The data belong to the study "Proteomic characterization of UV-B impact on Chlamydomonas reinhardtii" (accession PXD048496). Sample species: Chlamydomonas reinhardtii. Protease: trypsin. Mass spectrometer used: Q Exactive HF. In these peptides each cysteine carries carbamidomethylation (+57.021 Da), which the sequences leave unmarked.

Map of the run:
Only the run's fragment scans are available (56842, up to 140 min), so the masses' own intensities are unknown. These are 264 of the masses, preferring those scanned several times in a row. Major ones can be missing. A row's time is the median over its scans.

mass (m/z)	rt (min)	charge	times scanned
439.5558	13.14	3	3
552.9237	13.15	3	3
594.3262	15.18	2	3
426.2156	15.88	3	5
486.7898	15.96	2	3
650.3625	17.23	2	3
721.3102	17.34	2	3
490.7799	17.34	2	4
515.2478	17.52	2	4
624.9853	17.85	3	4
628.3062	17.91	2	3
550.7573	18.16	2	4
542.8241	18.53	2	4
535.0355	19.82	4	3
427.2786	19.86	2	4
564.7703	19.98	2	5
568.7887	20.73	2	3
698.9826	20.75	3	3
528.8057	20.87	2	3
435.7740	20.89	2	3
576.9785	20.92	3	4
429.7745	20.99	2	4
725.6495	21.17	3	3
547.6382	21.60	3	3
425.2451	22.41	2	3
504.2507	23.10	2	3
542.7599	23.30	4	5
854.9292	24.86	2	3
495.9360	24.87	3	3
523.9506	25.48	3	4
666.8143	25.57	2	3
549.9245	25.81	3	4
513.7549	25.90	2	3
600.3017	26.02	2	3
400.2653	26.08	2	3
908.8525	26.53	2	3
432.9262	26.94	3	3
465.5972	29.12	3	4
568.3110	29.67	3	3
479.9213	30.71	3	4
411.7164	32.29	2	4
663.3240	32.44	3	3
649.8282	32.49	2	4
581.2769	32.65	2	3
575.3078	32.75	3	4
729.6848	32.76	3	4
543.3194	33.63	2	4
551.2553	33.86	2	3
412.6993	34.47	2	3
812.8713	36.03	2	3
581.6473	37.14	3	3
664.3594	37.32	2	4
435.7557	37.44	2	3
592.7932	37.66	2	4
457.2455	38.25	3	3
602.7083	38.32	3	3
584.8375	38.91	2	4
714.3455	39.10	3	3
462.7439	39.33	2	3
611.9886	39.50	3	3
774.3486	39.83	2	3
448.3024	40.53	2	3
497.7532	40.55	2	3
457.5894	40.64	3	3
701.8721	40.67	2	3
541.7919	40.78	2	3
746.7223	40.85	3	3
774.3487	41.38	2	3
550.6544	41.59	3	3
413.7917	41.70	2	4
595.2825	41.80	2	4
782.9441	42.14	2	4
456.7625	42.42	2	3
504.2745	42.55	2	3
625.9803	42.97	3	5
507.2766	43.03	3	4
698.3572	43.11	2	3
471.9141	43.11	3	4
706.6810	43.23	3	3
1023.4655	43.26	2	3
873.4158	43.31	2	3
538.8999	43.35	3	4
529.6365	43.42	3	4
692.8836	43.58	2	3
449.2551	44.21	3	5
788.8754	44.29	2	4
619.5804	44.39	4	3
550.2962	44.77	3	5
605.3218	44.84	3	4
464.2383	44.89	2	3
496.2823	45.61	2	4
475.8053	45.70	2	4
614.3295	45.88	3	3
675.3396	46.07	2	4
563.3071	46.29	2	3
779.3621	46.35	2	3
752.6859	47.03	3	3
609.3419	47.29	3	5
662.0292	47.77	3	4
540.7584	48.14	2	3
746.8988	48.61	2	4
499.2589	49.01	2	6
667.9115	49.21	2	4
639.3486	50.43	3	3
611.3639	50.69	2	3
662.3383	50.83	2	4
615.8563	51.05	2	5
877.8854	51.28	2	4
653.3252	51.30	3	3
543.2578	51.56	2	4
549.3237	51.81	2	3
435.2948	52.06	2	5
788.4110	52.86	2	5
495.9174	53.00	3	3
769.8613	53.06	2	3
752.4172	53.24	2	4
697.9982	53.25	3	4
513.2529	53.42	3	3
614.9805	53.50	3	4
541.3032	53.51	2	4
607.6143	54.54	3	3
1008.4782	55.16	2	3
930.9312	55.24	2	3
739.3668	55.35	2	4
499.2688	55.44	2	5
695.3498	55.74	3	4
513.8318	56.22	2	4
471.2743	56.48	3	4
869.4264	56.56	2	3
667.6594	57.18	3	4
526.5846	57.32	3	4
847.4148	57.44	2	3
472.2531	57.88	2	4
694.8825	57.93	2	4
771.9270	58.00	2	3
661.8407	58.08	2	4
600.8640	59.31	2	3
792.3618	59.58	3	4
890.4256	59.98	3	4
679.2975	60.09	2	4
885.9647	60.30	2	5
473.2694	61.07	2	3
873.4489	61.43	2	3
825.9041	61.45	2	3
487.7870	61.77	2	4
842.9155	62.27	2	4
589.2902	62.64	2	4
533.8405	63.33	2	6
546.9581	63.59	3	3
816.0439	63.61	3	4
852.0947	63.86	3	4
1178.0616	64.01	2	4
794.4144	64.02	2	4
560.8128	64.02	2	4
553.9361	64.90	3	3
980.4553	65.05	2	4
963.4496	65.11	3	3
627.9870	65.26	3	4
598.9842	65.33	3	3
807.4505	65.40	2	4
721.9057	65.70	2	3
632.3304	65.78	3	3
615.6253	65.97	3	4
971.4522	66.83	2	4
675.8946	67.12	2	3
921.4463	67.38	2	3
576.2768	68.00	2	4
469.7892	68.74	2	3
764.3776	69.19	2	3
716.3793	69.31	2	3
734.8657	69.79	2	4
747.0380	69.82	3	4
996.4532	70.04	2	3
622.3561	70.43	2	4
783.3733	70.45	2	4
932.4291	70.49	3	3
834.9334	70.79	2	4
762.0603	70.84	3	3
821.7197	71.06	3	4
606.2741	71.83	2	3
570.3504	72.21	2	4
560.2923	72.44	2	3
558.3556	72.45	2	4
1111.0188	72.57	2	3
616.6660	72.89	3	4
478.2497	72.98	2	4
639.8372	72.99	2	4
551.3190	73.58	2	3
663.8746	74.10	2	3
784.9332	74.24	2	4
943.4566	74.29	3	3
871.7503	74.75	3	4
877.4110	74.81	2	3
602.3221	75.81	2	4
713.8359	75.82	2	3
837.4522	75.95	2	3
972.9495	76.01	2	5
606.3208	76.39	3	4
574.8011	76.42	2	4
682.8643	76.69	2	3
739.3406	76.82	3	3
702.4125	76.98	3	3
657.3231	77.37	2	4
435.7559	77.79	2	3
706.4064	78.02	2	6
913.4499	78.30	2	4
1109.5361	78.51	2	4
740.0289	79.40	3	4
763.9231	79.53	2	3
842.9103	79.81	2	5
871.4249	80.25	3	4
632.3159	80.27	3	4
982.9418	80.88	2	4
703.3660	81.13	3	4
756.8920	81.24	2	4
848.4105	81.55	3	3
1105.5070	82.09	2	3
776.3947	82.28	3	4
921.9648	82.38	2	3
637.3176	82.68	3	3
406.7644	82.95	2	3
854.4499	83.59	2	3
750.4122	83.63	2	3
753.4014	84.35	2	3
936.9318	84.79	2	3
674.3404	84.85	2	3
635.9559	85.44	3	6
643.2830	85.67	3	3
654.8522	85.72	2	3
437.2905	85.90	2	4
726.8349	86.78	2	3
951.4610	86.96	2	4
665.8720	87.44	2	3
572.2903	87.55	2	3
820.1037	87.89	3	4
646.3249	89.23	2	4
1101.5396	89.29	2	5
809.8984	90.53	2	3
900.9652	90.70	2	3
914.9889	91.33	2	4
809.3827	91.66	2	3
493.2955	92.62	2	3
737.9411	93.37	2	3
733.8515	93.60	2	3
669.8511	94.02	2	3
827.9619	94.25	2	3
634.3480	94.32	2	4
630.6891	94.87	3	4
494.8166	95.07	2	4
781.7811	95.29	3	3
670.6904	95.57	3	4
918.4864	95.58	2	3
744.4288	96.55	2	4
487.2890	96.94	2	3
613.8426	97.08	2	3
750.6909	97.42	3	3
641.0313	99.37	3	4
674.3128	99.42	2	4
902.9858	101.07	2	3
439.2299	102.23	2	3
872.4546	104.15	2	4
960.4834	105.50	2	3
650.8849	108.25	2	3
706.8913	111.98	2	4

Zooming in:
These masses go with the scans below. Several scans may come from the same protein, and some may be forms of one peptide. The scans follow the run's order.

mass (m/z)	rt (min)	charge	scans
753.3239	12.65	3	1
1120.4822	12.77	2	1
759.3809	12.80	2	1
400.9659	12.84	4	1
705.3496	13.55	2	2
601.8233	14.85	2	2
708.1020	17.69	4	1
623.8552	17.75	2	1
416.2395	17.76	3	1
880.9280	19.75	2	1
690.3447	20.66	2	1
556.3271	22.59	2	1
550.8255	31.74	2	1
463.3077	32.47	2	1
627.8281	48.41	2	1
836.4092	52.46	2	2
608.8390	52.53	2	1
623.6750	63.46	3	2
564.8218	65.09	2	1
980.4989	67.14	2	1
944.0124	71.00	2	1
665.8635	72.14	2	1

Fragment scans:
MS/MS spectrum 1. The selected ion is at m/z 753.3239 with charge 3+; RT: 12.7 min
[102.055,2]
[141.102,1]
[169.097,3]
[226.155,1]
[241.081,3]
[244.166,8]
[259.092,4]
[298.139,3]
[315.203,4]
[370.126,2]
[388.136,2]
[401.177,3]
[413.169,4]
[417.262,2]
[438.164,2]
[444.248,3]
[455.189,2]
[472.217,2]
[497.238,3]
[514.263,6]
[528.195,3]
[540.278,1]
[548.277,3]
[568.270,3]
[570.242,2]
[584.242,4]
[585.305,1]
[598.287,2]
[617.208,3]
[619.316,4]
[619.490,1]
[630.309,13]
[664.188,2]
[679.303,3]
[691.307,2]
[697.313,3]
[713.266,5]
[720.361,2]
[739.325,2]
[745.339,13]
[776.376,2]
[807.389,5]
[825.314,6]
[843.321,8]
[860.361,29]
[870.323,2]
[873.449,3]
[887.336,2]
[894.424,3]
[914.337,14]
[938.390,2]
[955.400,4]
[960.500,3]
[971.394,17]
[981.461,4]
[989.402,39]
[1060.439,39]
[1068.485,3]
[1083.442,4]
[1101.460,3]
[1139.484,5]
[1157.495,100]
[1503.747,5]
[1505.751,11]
Interpreted peaks: 244.166 y2 +PK; 315.203 y3 +A; 444.248 y4 +E; 630.309 y6 +GE; 745.339 y7 +D; 860.361 y8 +D; 989.402 y9 +E; 1060.439 y10 +A; 1157.495 y11 +P; 514.263 b5; 585.305 b6 +A; 1101.460 b10; 226.155 y2-H2O; 843.321 y8-NH3; 971.394 y9-H2O; 1139.484 y11-H2O; 570.242 y11-H2O 2+; 497.238 b5-NH3; 568.270 b6-NH3; 697.313 b7-NH3; 955.400 b9-NH3; 1083.442 b10-H2O; 141.102 int(PA-CO); 169.097 int(PA); 241.081 int(EE-H2O); 259.092 int(EE); 298.139 int(EPA); 370.126 int(EEE-H2O); 388.136 int(EEE); 401.177 int(TNNA); 413.169 int(PAED); 528.195 int(PAEDD); 102.055 E immonium
First choice: ITNNAAEEEEPAEDDGEEAPK
Conf.: high
From: Plastid lipid-associated protein/fibrillin conserved domain-containing protein (CHLRE_07g325736v5, A0A2K3DJF7)

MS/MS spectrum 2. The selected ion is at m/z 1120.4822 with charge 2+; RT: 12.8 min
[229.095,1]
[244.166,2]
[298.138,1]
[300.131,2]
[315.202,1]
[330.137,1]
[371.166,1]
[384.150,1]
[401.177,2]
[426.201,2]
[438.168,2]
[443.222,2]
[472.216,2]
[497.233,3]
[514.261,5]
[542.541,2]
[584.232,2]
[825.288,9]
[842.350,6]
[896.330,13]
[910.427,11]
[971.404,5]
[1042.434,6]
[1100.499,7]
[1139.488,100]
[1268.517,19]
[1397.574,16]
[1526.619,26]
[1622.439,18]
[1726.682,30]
Interpreted peaks: 244.166 y2 +PK; 315.202 y3 +A; 842.350 y8; 971.404 y9 +E; 1042.434 y10 +A; 1139.488 y11 +P; 1268.517 y12 +E; 1397.574 y13 +E; 1526.619 y14 +E; 1726.682 y16 +AE; 443.222 b4; 514.261 b5 +A; 426.201 b4-NH3; 497.233 b5-NH3; 229.095 int(NN); 298.138 int(EPA); 300.131 int(NNA); 371.166 int(NNAA); 401.177 int(TNNA)
First choice: ITNNAAEEEEPAED[Dehydrated]DGEEAPK
Conf.: very low
Runners-up: ITNNAAEEEEPAEDD[Dehydrated]GEEAPK [very low]; ITNNAAEEEEPAEDDGE[Dehydrated]EAPK [very low]; ITNNAAEEEEPAEDDGEE[Dehydrated]APK [very low]
Positional isomers that this scan does not fully resolve.
From: Plastid lipid-associated protein/fibrillin conserved domain-containing protein (CHLRE_07g325736v5, A0A2K3DJF7)

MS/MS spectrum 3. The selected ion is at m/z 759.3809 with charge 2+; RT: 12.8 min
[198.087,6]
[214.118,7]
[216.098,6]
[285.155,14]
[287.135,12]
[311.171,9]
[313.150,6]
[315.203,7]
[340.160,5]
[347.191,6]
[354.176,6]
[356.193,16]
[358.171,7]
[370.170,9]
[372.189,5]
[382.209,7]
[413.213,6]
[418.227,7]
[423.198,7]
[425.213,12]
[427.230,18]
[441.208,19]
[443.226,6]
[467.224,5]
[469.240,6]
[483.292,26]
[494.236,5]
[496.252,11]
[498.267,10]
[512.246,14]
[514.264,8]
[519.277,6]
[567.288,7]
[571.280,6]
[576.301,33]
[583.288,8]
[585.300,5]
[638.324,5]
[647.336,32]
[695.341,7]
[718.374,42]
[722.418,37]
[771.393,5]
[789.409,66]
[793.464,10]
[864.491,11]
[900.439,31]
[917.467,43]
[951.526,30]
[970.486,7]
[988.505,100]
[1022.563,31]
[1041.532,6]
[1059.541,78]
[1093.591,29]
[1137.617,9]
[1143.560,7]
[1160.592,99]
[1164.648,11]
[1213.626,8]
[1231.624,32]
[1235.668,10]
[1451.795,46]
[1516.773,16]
Interpreted peaks: 347.191 y3 +AEK; 418.227 y4 +A; 519.277 y5 +T; 576.301 y6 +G; 647.336 y7 +A; 718.374 y8 +A; 789.409 y9 +A; 917.467 y10 +Q; 988.505 y11 +A; 1059.541 y12 +A; 1160.592 y13 +T; 1231.624 y14 +A; 216.098 b3 +ASG; 287.135 b4 +A; 358.171 b5 +A; 771.393 y9-H2O; 900.439 y10-NH3; 970.486 y11-H2O; 1041.532 y12-H2O; 1143.560 y13-NH3; 1213.626 y14-H2O; 198.087 b3-H2O; 340.160 b5-H2O; 441.208 b6-H2O; 512.246 b7-H2O; 583.288 b8-H2O; 214.118 int(AAA); 372.189 int(TAAQ)
First choice: ASGAATAAQAAAGTAAEK
Conf.: high
From: SMP-LTD domain-containing protein (CHLRE_01g044600v5, A0A2K3E7M7)

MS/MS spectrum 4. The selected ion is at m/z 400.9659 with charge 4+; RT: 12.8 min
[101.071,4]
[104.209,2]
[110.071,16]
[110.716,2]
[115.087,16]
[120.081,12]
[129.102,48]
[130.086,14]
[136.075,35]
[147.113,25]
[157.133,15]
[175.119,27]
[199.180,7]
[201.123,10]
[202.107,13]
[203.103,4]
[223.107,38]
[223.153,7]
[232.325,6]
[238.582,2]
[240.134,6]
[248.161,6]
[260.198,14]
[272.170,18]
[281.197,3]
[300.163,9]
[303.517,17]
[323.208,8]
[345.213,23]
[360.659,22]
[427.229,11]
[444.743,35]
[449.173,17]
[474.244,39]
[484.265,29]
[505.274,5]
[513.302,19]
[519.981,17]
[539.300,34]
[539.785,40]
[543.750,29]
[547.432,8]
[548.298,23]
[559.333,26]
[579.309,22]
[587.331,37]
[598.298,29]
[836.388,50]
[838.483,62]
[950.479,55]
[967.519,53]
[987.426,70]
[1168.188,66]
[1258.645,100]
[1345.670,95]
Interpreted peaks: 147.113 y1 +K; 260.198 y2 +I; 838.483 y7; 967.519 y8 +E; 484.265 y8 2+; 548.298 y9 2+ +Q; 1258.645 y10 +Y; 1345.670 y11 +S; 129.102 y1-H2O; 130.086 y1-NH3; 539.300 y9-H2O 2+; 539.785 y9-NH3 2+; 115.087 a2; 101.071 Q immonium; 110.071 H immonium; 136.075 Y immonium
First choice: AALSYQEAHRDVIK
Conf.: high
From: DUF924 domain-containing protein (CHLRE_07g329650v5, A0A2K3DJU8)

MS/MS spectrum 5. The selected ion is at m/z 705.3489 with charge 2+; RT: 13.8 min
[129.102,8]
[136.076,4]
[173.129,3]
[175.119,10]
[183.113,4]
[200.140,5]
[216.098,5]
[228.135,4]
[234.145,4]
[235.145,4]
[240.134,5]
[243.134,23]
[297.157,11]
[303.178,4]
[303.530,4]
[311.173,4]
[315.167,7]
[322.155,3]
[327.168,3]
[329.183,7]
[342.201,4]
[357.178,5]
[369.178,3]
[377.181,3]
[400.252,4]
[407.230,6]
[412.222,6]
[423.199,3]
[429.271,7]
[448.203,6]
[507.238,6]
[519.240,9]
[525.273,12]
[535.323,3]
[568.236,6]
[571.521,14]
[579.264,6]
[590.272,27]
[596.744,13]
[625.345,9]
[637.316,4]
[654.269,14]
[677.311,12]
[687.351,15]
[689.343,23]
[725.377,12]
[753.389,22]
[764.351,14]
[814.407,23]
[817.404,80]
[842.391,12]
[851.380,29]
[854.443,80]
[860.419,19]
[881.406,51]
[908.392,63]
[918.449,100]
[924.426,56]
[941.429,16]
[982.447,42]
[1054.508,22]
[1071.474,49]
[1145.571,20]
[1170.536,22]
Interpreted peaks: 175.119 y1 +R; 322.155 y2 +M[Oxidation]; 507.238 y4 +NA; 654.269 y5 +M[Oxidation]; 881.406 y7 +QV; 982.447 y8 +T; 315.167 b3 +VTN; 590.272 y5-CH4SO; 689.343 y6-CH4SO; 817.404 y7-CH4SO; 918.449 y8-CH4SO; 1145.571 y10-CH4SO; 183.113 b2-H2O; 297.157 b3-H2O; 173.129 a2
First choice: VTNLTQVM[Oxidation]NAM[Oxidation]R
Conf.: fairly high
From: CREG-like beta-barrel domain-containing protein (CHLRE_12g520200v5, A8J605)

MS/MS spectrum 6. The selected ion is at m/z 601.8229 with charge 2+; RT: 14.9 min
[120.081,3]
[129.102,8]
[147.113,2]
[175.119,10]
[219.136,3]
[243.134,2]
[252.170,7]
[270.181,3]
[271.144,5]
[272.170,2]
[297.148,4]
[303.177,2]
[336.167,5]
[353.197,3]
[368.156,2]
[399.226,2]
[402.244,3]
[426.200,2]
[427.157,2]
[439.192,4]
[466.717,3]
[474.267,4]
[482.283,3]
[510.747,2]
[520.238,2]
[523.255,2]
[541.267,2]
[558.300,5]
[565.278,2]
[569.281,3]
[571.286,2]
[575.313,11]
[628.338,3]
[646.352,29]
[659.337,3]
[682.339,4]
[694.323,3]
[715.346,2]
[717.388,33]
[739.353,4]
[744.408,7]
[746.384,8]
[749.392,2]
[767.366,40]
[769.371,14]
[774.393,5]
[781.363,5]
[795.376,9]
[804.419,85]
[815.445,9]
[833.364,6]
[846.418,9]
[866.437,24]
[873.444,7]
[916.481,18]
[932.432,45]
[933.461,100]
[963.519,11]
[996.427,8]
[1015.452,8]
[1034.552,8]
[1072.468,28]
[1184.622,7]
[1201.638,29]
Interpreted peaks: -
First choice: no confident match

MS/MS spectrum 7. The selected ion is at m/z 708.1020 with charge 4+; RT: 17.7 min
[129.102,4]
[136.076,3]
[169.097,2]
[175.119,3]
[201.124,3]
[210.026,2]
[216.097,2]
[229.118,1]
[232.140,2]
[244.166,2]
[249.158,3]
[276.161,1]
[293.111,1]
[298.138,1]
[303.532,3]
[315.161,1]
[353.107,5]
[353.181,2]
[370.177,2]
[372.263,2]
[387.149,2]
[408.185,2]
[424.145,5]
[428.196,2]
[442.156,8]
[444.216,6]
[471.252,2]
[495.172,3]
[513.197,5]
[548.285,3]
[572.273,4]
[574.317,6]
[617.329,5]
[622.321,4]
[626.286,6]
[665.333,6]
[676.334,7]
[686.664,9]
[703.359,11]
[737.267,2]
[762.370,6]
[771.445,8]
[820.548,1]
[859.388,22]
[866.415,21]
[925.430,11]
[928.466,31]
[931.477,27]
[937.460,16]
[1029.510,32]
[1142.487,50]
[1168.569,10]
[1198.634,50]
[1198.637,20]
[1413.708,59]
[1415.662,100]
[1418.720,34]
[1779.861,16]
Interpreted peaks: 244.166 y2 +PK; 372.263 y3 +K; 574.317 y5 +SD; 703.359 y6 +E; 866.415 y7 +Y; 937.460 y8 +A; 442.156 b5; 513.197 b6 +A; 1168.569 b13; 1779.861 b19; 129.102 y1-H2O; 353.107 b4-H2O; 424.145 b5-H2O; 136.076 Y immonium
First choice: [Gln->pyro-Glu]-QDGSAAGKPSASKPAESLNLAYESDKPK
Conf.: fairly high
From: CREG-like beta-barrel domain-containing protein (CHLRE_12g520200v5, A8J605)

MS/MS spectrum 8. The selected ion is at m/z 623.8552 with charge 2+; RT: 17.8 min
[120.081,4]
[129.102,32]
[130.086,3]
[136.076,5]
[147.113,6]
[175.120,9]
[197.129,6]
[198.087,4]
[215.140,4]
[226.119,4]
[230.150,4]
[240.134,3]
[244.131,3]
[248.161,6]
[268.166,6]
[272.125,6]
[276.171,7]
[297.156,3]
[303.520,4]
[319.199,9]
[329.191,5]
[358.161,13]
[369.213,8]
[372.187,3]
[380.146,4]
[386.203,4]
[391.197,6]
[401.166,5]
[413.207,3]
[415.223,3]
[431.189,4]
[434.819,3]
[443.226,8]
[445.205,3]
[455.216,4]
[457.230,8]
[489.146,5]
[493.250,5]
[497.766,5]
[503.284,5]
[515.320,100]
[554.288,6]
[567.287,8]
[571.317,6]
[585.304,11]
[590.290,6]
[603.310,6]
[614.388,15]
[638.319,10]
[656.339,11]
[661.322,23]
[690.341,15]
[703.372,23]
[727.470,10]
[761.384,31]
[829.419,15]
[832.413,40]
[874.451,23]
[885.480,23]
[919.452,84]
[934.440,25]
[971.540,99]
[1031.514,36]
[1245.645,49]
Interpreted peaks: 147.113 y1 +K; 248.161 y2 +T; 319.199 y3 +A; 515.320 y5 +PV; 614.388 y6 +V; 727.470 y7 +I; 971.540 y9 +DE; 276.171 b2 +FK; 391.197 b3 +D; 415.223 b7 2+; 129.102 y1-H2O; 130.086 y1-NH3; 230.150 y2-H2O; 268.166 int(PVA); 358.161 int(DEI); 369.213 int(PVAT); 457.230 int(DEIV); 120.081 F immonium
First choice: FKDEIVPVATK
Conf.: high
From: acetyl-CoA C-acyltransferase (CHLRE_17g723650v5, A8J6J6)

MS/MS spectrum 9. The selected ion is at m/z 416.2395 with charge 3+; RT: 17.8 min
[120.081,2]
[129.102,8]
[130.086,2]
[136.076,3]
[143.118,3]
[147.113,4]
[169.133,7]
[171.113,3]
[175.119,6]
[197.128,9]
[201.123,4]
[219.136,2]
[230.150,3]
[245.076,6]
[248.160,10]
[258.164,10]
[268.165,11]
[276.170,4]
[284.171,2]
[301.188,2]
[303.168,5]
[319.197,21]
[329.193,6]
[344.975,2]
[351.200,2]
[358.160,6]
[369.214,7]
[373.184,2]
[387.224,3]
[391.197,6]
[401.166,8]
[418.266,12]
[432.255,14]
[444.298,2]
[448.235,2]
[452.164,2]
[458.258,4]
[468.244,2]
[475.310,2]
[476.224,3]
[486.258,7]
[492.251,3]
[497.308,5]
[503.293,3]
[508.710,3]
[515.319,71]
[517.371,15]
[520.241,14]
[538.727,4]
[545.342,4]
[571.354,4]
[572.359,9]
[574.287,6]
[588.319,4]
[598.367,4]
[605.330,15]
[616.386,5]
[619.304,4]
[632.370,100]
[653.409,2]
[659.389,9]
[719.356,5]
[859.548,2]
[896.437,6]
Same neutral mass as scan 8, in a different charge state and at about the same time. The peaks in common include scan 8's b2, b3, y1, y2, y3 and y5.
Interpreted peaks: 147.113 y1 +K; 248.160 y2 +T; 319.197 y3 +A; 418.266 y4 +V; 515.319 y5 +P; 258.164 y5 2+; 276.170 b2 +FK; 391.197 b3 +D; 520.241 b4 +E; 129.102 y1-H2O; 130.086 y1-NH3; 230.150 y2-H2O; 301.188 y3-H2O; 201.123 y4-NH3 2+; 497.308 y5-H2O; 373.184 b3-H2O; 268.165 int(PVA); 358.160 int(DEI); 369.214 int(PVAT); 486.258 int(KDEI); 120.081 F immonium
First choice: FKDEIVPVATK
Conf.: high
From: acetyl-CoA C-acyltransferase (CHLRE_17g723650v5, A8J6J6)

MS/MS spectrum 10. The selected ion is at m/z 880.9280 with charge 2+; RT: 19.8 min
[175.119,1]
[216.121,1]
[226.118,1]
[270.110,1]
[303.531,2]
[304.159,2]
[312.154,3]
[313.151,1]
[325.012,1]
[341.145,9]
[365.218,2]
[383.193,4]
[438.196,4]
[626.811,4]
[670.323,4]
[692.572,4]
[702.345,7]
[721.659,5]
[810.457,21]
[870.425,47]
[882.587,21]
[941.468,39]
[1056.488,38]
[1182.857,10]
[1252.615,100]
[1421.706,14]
Interpreted peaks: 175.119 y1 +R; 304.159 y2 +E; 702.345 y6; 870.425 y8 +PA; 941.468 y9 +A; 1056.488 y10 +D; 1252.615 y12 +PV; 626.811 y12 2+; 270.110 b3 +[Gln->pyro-Glu]-QSA; 341.145 b4 +A; 438.196 b5 +P; 313.151 a4; 312.154 int(PVD); 365.218 int(PAPV); 383.193 int(APVD)
First choice: [Gln->pyro-Glu]-QSAAPAPVDAPAPTAEER
Conf.: high
From: RNA-binding protein NOB1 (CHLRE_01g031750v5, A0A2K3E6R8)

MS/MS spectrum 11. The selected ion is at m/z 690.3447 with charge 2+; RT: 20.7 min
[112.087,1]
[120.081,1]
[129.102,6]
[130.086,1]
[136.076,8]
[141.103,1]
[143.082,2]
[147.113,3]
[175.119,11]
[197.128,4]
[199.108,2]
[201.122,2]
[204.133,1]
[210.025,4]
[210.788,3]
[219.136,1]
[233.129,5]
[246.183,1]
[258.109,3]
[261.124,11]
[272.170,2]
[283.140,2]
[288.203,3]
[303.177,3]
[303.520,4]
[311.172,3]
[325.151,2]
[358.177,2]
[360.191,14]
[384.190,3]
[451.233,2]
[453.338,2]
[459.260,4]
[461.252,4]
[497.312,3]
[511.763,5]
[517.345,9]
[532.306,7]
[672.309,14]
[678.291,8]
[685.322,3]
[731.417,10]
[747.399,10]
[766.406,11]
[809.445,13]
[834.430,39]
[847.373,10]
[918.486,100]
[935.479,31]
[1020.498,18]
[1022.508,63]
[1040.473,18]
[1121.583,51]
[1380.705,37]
Interpreted peaks: 175.119 y1 +R; 288.203 y2 +I; 517.345 y4 +KT; 747.399 y6 +DD; 834.430 y7 +S; 935.479 y8 +T; 1022.508 y9 +S; 511.763 y9 2+; 1121.583 y10 +V; 358.177 b3 +[Gln->pyro-Glu]-QFV; 112.087 R-NH3 immonium; 120.081 F immonium
First choice: [Gln->pyro-Glu]-QFVSTSDDKTIR
Conf.: high
From: Pre-mRNA-processing factor 17 (CHLRE_04g226450v5, A0A2K3DUN6)

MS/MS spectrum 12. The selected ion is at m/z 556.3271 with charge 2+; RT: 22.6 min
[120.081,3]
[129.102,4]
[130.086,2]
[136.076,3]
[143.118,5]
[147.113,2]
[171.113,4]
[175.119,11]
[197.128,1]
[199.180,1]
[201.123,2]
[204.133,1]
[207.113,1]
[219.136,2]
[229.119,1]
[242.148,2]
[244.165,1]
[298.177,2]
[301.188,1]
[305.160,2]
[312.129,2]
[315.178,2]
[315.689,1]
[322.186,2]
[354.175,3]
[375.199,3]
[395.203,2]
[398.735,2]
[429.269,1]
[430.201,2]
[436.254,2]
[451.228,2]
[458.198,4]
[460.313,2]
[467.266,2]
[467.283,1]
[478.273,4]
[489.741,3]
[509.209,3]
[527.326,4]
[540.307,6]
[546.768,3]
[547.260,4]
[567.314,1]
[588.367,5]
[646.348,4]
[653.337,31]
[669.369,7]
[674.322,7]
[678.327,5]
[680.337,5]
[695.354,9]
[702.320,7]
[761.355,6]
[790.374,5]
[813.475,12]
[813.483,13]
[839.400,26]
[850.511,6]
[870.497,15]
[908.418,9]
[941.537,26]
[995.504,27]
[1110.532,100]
Interpreted peaks: 147.113 y1 +K; 460.313 y4 +LLS; 588.367 y5 +Q; 813.483 y7 +PQ; 870.497 y8 +G; 941.537 y9 +A; 171.113 b2 +AV; 242.148 b3 +A; 129.102 y1-H2O; 130.086 y1-NH3; 398.735 y7-NH3 2+; 143.118 a2
First choice: AVAGPQQLLSK
Conf.: high
From: acetyl-CoA C-acyltransferase (CHLRE_17g723650v5, A8J6J6)
Apparently also in the isolation window: DRGEPFSFR, charge 2, m/z 555.77; its peaks: 175.119 y1; 322.186 y2; 458.198 b4; 653.337 y5; 702.320 b6; 839.400 y7; 995.504 y8

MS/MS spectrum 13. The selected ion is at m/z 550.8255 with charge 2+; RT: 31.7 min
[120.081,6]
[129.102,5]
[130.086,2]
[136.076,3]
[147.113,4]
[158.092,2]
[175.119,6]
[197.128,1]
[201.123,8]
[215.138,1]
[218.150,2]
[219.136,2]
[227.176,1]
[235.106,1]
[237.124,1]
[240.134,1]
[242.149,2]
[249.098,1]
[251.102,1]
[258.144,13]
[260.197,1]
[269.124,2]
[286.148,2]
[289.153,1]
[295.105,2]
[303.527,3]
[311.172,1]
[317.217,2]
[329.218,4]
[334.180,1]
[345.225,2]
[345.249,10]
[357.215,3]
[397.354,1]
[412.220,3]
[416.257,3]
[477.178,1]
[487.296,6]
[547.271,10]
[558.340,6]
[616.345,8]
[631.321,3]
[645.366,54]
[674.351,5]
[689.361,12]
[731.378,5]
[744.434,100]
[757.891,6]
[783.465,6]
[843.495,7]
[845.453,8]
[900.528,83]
Interpreted peaks: 175.119 y1 +R; 416.257 y3 +LQ; 487.296 y4 +A; 558.340 y5 +A; 645.366 y6 +S; 744.434 y7 +V; 843.495 y8 +V; 900.528 y9 +G; 201.123 b2 +SL; 258.144 b3 +G; 357.215 b4 +V; 158.092 y1-NH3; 286.148 y2-NH3; 240.134 b3-H2O; 329.218 a4; 242.149 int(LQ)
First choice: SLGVVSAALQR
Conf.: high
From: Band 7 domain-containing protein (CHLRE_19g750847v5, A0A2K3CNF3)

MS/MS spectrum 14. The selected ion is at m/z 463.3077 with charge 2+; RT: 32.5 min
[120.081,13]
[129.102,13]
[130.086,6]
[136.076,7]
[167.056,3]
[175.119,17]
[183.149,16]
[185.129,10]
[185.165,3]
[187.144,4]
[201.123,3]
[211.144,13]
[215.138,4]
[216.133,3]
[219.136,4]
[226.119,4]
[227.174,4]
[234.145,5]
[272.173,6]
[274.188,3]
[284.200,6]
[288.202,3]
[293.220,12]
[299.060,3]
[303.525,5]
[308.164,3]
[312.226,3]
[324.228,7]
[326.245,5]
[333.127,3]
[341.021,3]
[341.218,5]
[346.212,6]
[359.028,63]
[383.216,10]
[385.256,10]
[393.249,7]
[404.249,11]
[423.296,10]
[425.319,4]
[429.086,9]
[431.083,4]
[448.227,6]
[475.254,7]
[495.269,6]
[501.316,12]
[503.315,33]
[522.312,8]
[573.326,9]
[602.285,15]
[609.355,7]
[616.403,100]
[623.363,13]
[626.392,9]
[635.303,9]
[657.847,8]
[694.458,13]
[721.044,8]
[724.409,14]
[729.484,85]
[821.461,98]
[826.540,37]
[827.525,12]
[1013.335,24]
Interpreted peaks: 234.145 y2 +SK; 404.249 y4 +VA; 503.315 y5 +V; 616.403 y6 +L; 729.484 y7 +L; 826.540 y8 +P; 423.296 b4; 129.102 y1-H2O; 130.086 y1-NH3; 216.133 y2-H2O; 312.226 int(LVV); 324.228 int(PLL); 326.245 int(LLV)
First choice: VPLLVVASK
Conf.: high
From: CRM domain-containing protein (CHLRE_14g630301v5, A0A2K3CYN2)
Apparently also in the isolation window: LAVLPAPTTHLPR, charge 3, m/z 462.61; its peaks: 175.119 y1; 185.129 b2; 272.173 y2; 385.256 y3; 522.312 y4; 623.363 y5; 724.409 y6; 821.461 y7

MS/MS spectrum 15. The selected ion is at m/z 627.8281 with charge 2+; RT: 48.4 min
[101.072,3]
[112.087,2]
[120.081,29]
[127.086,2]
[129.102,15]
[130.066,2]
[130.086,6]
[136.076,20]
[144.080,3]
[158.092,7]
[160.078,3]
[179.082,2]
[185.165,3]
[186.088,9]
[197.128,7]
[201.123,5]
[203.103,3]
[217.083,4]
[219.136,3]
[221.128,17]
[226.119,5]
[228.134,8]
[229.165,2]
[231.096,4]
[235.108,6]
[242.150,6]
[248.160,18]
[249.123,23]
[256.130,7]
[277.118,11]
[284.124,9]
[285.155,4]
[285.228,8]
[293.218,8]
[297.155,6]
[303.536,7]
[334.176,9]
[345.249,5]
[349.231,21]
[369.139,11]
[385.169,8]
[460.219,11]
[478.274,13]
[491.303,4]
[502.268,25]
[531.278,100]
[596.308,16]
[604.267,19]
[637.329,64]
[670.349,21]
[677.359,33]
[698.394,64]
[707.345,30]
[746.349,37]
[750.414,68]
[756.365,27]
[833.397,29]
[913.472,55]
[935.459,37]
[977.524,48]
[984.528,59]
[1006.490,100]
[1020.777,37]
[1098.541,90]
Interpreted peaks: 637.329 y5; 750.414 y6 +L; 913.472 y7 +Y; 984.528 y8 +A; 1098.541 y9 +N; 158.092 y1-NH3; 129.102 a2; 285.155 int(VNA); 334.176 int(YLG); 112.087 R-NH3 immonium; 136.076 Y immonium
First choice: GVNAYLGEYIR
Conf.: high
From: Uncharacterized protein (CHLRE_04g225600v5, A8IT66)

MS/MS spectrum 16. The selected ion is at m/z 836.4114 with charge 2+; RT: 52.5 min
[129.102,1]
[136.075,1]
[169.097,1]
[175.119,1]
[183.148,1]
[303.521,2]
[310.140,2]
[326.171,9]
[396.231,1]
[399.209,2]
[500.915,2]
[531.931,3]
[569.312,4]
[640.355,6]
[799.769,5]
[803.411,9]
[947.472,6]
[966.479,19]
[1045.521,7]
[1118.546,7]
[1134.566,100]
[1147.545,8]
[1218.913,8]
Interpreted peaks: 175.119 y1 +R; 399.209 y3 +HS; 569.312 y5 +GI; 640.355 y6 +A; 803.411 y7 +Y; 966.479 y8 +Y; 1134.566 y10 +PA; 310.140 b3 +[Gln->pyro-Glu]-QTP; 169.097 int(PA); 326.171 int(PLD); 136.075 Y immonium
First choice: [Gln->pyro-Glu]-QTPLDPAYYAGIHSR
Conf.: high
From: Aldehyde dehydrogenase domain-containing protein (CHLRE_12g501050v5, A0A2K3D385)

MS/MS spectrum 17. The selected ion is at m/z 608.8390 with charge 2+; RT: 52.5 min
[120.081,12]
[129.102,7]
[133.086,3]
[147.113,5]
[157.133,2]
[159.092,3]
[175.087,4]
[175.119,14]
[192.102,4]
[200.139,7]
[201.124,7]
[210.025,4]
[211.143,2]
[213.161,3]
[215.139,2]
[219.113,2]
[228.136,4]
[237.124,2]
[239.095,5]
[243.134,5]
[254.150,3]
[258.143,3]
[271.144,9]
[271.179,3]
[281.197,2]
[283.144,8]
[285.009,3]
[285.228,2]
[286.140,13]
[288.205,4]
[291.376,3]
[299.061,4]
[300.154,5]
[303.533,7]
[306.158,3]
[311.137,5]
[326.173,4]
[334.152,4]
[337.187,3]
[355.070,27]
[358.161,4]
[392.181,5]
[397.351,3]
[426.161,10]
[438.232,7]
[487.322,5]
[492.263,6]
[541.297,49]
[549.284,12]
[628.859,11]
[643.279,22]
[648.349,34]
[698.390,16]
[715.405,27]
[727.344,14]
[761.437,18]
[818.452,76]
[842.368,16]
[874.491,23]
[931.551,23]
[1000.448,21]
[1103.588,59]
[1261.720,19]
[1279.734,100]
Interpreted peaks: 175.119 y1 +R; 549.284 y4 +TLC; 648.349 y5 +V; 761.437 y6 +L; 818.452 y7 +G; 931.551 y8 +L; 1103.588 y10 +GD; 286.140 b3 +IGD; 438.232 b5-H2O; 258.143 a3
First choice: IGDLGLVTLCR
Conf.: high
From: non-specific serine/threonine protein kinase (CHLRE_01g040200v5, A0A2K3E7B5)

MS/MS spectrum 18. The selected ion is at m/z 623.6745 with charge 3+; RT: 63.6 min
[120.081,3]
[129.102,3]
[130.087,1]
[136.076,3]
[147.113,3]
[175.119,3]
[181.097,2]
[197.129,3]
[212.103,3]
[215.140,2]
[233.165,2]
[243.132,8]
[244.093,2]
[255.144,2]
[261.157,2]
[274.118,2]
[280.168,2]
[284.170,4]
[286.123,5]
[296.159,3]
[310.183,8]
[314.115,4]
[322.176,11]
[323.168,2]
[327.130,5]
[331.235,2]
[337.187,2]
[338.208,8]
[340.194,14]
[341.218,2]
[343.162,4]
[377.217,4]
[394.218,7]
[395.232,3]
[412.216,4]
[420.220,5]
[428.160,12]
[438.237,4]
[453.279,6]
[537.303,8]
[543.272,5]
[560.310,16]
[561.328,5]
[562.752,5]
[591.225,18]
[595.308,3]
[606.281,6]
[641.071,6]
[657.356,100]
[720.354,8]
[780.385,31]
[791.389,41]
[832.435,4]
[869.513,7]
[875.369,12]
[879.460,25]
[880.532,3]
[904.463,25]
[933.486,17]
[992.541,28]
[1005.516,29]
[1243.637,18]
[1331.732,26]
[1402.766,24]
Interpreted peaks: 147.113 y1 +K; 438.237 y3 +QY; 537.303 y4 +V; 780.385 y6 +NE; 879.460 y7 +V; 992.541 y8 +L; 1331.732 y11 +PNK; 1402.766 y12 +A; 338.208 b3 +[Gln->pyro-Glu]-QIL; 129.102 y1-H2O; 130.087 y1-NH3; 657.356 y11-H2O 2+; 197.129 a2; 212.103 int(PN); 215.140 int(LE-CO); 243.132 int(LE); 244.093 int(NE); 343.162 int(VNE); 453.279 int(PNKL); 136.076 Y immonium
First choice: [Gln->pyro-Glu]-QILEAPNKLVNEVQYK
Conf.: high
From: Plastid lipid-associated protein/fibrillin conserved domain-containing protein (CHLRE_07g325736v5, A0A2K3DJF7)

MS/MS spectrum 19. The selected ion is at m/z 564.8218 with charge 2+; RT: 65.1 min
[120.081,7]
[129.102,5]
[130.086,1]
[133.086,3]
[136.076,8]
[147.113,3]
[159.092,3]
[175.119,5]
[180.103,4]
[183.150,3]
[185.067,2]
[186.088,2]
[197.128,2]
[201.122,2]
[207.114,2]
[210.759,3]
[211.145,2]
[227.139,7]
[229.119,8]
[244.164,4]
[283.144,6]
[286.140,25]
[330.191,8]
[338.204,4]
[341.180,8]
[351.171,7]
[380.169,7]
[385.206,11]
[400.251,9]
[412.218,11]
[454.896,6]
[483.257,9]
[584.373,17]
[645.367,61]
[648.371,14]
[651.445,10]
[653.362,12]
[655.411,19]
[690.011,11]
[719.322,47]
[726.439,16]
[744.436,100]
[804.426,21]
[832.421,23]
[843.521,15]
Relative to scan 13, this peptide measures about 27.99 Da heavier. The peaks in common include scan 13's y1, y6 and y7. Moved by the same mass: that scan's b2 to 229.119, b3 to 286.140, b4 to 385.206.
Interpreted peaks: 175.119 y1 +R; 645.367 y6; 744.436 y7 +V; 229.119 b2 +[Formyl]-SL; 286.140 b3 +G; 385.206 b4 +V; 201.122 a2
First choice: [Formyl]-SLGVVSAALQR
Conf.: fairly high
From: Band 7 domain-containing protein (CHLRE_19g750847v5, A0A2K3CNF3)

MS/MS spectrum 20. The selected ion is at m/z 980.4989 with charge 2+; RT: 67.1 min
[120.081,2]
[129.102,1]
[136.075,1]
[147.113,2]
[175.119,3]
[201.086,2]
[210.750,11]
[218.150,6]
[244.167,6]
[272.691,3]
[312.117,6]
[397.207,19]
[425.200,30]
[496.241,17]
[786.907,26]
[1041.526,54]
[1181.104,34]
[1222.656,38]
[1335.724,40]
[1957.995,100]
Interpreted peaks: 147.113 y1 +K; 218.150 y2 +A; 1335.724 y11; 312.117 b3 +[Gln->pyro-Glu]-QAE; 425.200 b4 +I; 496.241 b5 +A; 129.102 y1-H2O; 397.207 a4; 120.081 F immonium
First choice: [Gln->pyro-Glu]-QAEIAELTEEQKEFIAK
Conf.: fairly high
From: Pre-mRNA-processing factor 17 (CHLRE_04g226450v5, A0A2K3DUN6)

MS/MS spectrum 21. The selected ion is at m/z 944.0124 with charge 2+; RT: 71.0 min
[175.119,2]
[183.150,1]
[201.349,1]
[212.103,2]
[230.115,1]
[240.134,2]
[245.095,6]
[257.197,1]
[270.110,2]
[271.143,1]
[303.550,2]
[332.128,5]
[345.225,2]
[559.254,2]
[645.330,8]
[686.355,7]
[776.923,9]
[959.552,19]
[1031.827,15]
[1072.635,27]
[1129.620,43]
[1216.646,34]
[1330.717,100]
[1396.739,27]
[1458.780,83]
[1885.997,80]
Interpreted peaks: 175.119 y1 +R; 959.552 y9; 1072.635 y10 +I; 1330.717 y12 +EE; 230.115 b3 +ASA; 686.355 b7; 212.103 b3-H2O
First choice: ASAAQKEEIAALVTELSR
Conf.: fairly high
From: Plastid lipid-associated protein/fibrillin conserved domain-containing protein (CHLRE_07g325736v5, A0A2K3DJF7)

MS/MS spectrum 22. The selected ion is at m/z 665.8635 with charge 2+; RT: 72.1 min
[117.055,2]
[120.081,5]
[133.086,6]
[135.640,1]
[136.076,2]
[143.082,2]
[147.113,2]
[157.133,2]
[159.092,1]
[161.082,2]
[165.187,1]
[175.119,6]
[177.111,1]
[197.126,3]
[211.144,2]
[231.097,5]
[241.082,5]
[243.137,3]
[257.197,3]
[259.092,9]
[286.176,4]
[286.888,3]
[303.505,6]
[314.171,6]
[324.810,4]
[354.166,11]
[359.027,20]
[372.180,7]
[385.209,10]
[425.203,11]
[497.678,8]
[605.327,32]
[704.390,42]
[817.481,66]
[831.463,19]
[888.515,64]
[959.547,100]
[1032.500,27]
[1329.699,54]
Interpreted peaks: 175.119 y1 +R; 605.327 y5; 704.390 y6 +V; 817.481 y7 +L; 888.515 y8 +A; 959.547 y9 +A; 259.092 b2 +EE; 372.180 b3 +I; 241.082 b2-H2O; 354.166 b3-H2O; 425.203 b4-H2O; 231.097 a2; 143.082 int(AA); 314.171 int(EIA); 385.209 int(EIAA)
First choice: EEIAALVTELSR
Conf.: high
From: Plastid lipid-associated protein/fibrillin conserved domain-containing protein (CHLRE_07g325736v5, A0A2K3DJF7)

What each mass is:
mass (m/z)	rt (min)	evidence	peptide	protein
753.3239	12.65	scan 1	ITNNAAEEEEPAEDDGEEAPK	Plastid lipid-associated protein/fibrillin conserved domain-containing protein (A0A2K3DJF7)
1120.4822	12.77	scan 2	ITNNAAEEEEPAED[Dehydrated]DGEEAPK (site uncertain)	Plastid lipid-associated protein/fibrillin conserved domain-containing protein (A0A2K3DJF7)
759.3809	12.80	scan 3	ASGAATAAQAAAGTAAEK	SMP-LTD domain-containing protein (A0A2K3E7M7)
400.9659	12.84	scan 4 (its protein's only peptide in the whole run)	AALSYQEAHRDVIK	DUF924 domain-containing protein (A0A2K3DJU8) (rests on one peptide)
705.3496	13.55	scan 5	VTNLTQVM[Oxidation]NAM[Oxidation]R	CREG-like beta-barrel domain-containing protein (A8J605)
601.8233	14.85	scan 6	no label	-
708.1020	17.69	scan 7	[Gln->pyro-Glu]-QDGSAAGKPSASKPAESLNLAYESDKPK	CREG-like beta-barrel domain-containing protein (A8J605)
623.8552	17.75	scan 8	FKDEIVPVATK	acetyl-CoA C-acyltransferase (A8J6J6)
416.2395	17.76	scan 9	FKDEIVPVATK	acetyl-CoA C-acyltransferase (A8J6J6)
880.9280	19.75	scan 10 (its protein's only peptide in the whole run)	[Gln->pyro-Glu]-QSAAPAPVDAPAPTAEER	RNA-binding protein NOB1 (A0A2K3E6R8) (rests on one peptide)
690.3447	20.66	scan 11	[Gln->pyro-Glu]-QFVSTSDDKTIR	Pre-mRNA-processing factor 17 (A0A2K3DUN6)
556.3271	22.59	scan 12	AVAGPQQLLSK	acetyl-CoA C-acyltransferase (A8J6J6)
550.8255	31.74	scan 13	SLGVVSAALQR	Band 7 domain-containing protein (A0A2K3CNF3)
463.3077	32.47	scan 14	VPLLVVASK	CRM domain-containing protein (A0A2K3CYN2)
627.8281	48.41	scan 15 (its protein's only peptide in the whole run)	GVNAYLGEYIR	Uncharacterized protein (A8IT66) (rests on one peptide)
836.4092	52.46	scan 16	[Gln->pyro-Glu]-QTPLDPAYYAGIHSR	Aldehyde dehydrogenase domain-containing protein (A0A2K3D385)
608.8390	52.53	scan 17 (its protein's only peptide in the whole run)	IGDLGLVTLCR	non-specific serine/threonine protein kinase (A0A2K3E7B5) (rests on one peptide)
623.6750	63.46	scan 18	[Gln->pyro-Glu]-QILEAPNKLVNEVQYK	Plastid lipid-associated protein/fibrillin conserved domain-containing protein (A0A2K3DJF7)
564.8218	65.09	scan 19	[Formyl]-SLGVVSAALQR	Band 7 domain-containing protein (A0A2K3CNF3)
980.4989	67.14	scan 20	[Gln->pyro-Glu]-QAEIAELTEEQKEFIAK	Pre-mRNA-processing factor 17 (A0A2K3DUN6)
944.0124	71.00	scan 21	ASAAQKEEIAALVTELSR	Plastid lipid-associated protein/fibrillin conserved domain-containing protein (A0A2K3DJF7)
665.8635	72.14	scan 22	EEIAALVTELSR	Plastid lipid-associated protein/fibrillin conserved domain-containing protein (A0A2K3DJF7)

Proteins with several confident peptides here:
- Scans 1, 2, 18, 21 and 22: 4 peptides of Plastid lipid-associated protein/fibrillin conserved domain-containing protein (CHLRE_07g325736v5, A0A2K3DJF7). These scans cover residues 88-105, 152-167 and 260-280 of its 530 residues.
- Scans 5 and 7: 2 peptides of CREG-like beta-barrel domain-containing protein (CHLRE_12g520200v5, A8J605). These scans cover residues 49-76 and 340-351 of its 370 residues.
- Scans 8, 9 and 12: 2 peptides of acetyl-CoA C-acyltransferase (CHLRE_17g723650v5, A8J6J6). These scans cover residues 231-241 and 447-457 of its 461 residues.
- Scans 11 and 20: 2 peptides of Pre-mRNA-processing factor 17 (CHLRE_04g226450v5, A0A2K3DUN6). These scans cover residues 204-220 and 427-438 of its 576 residues.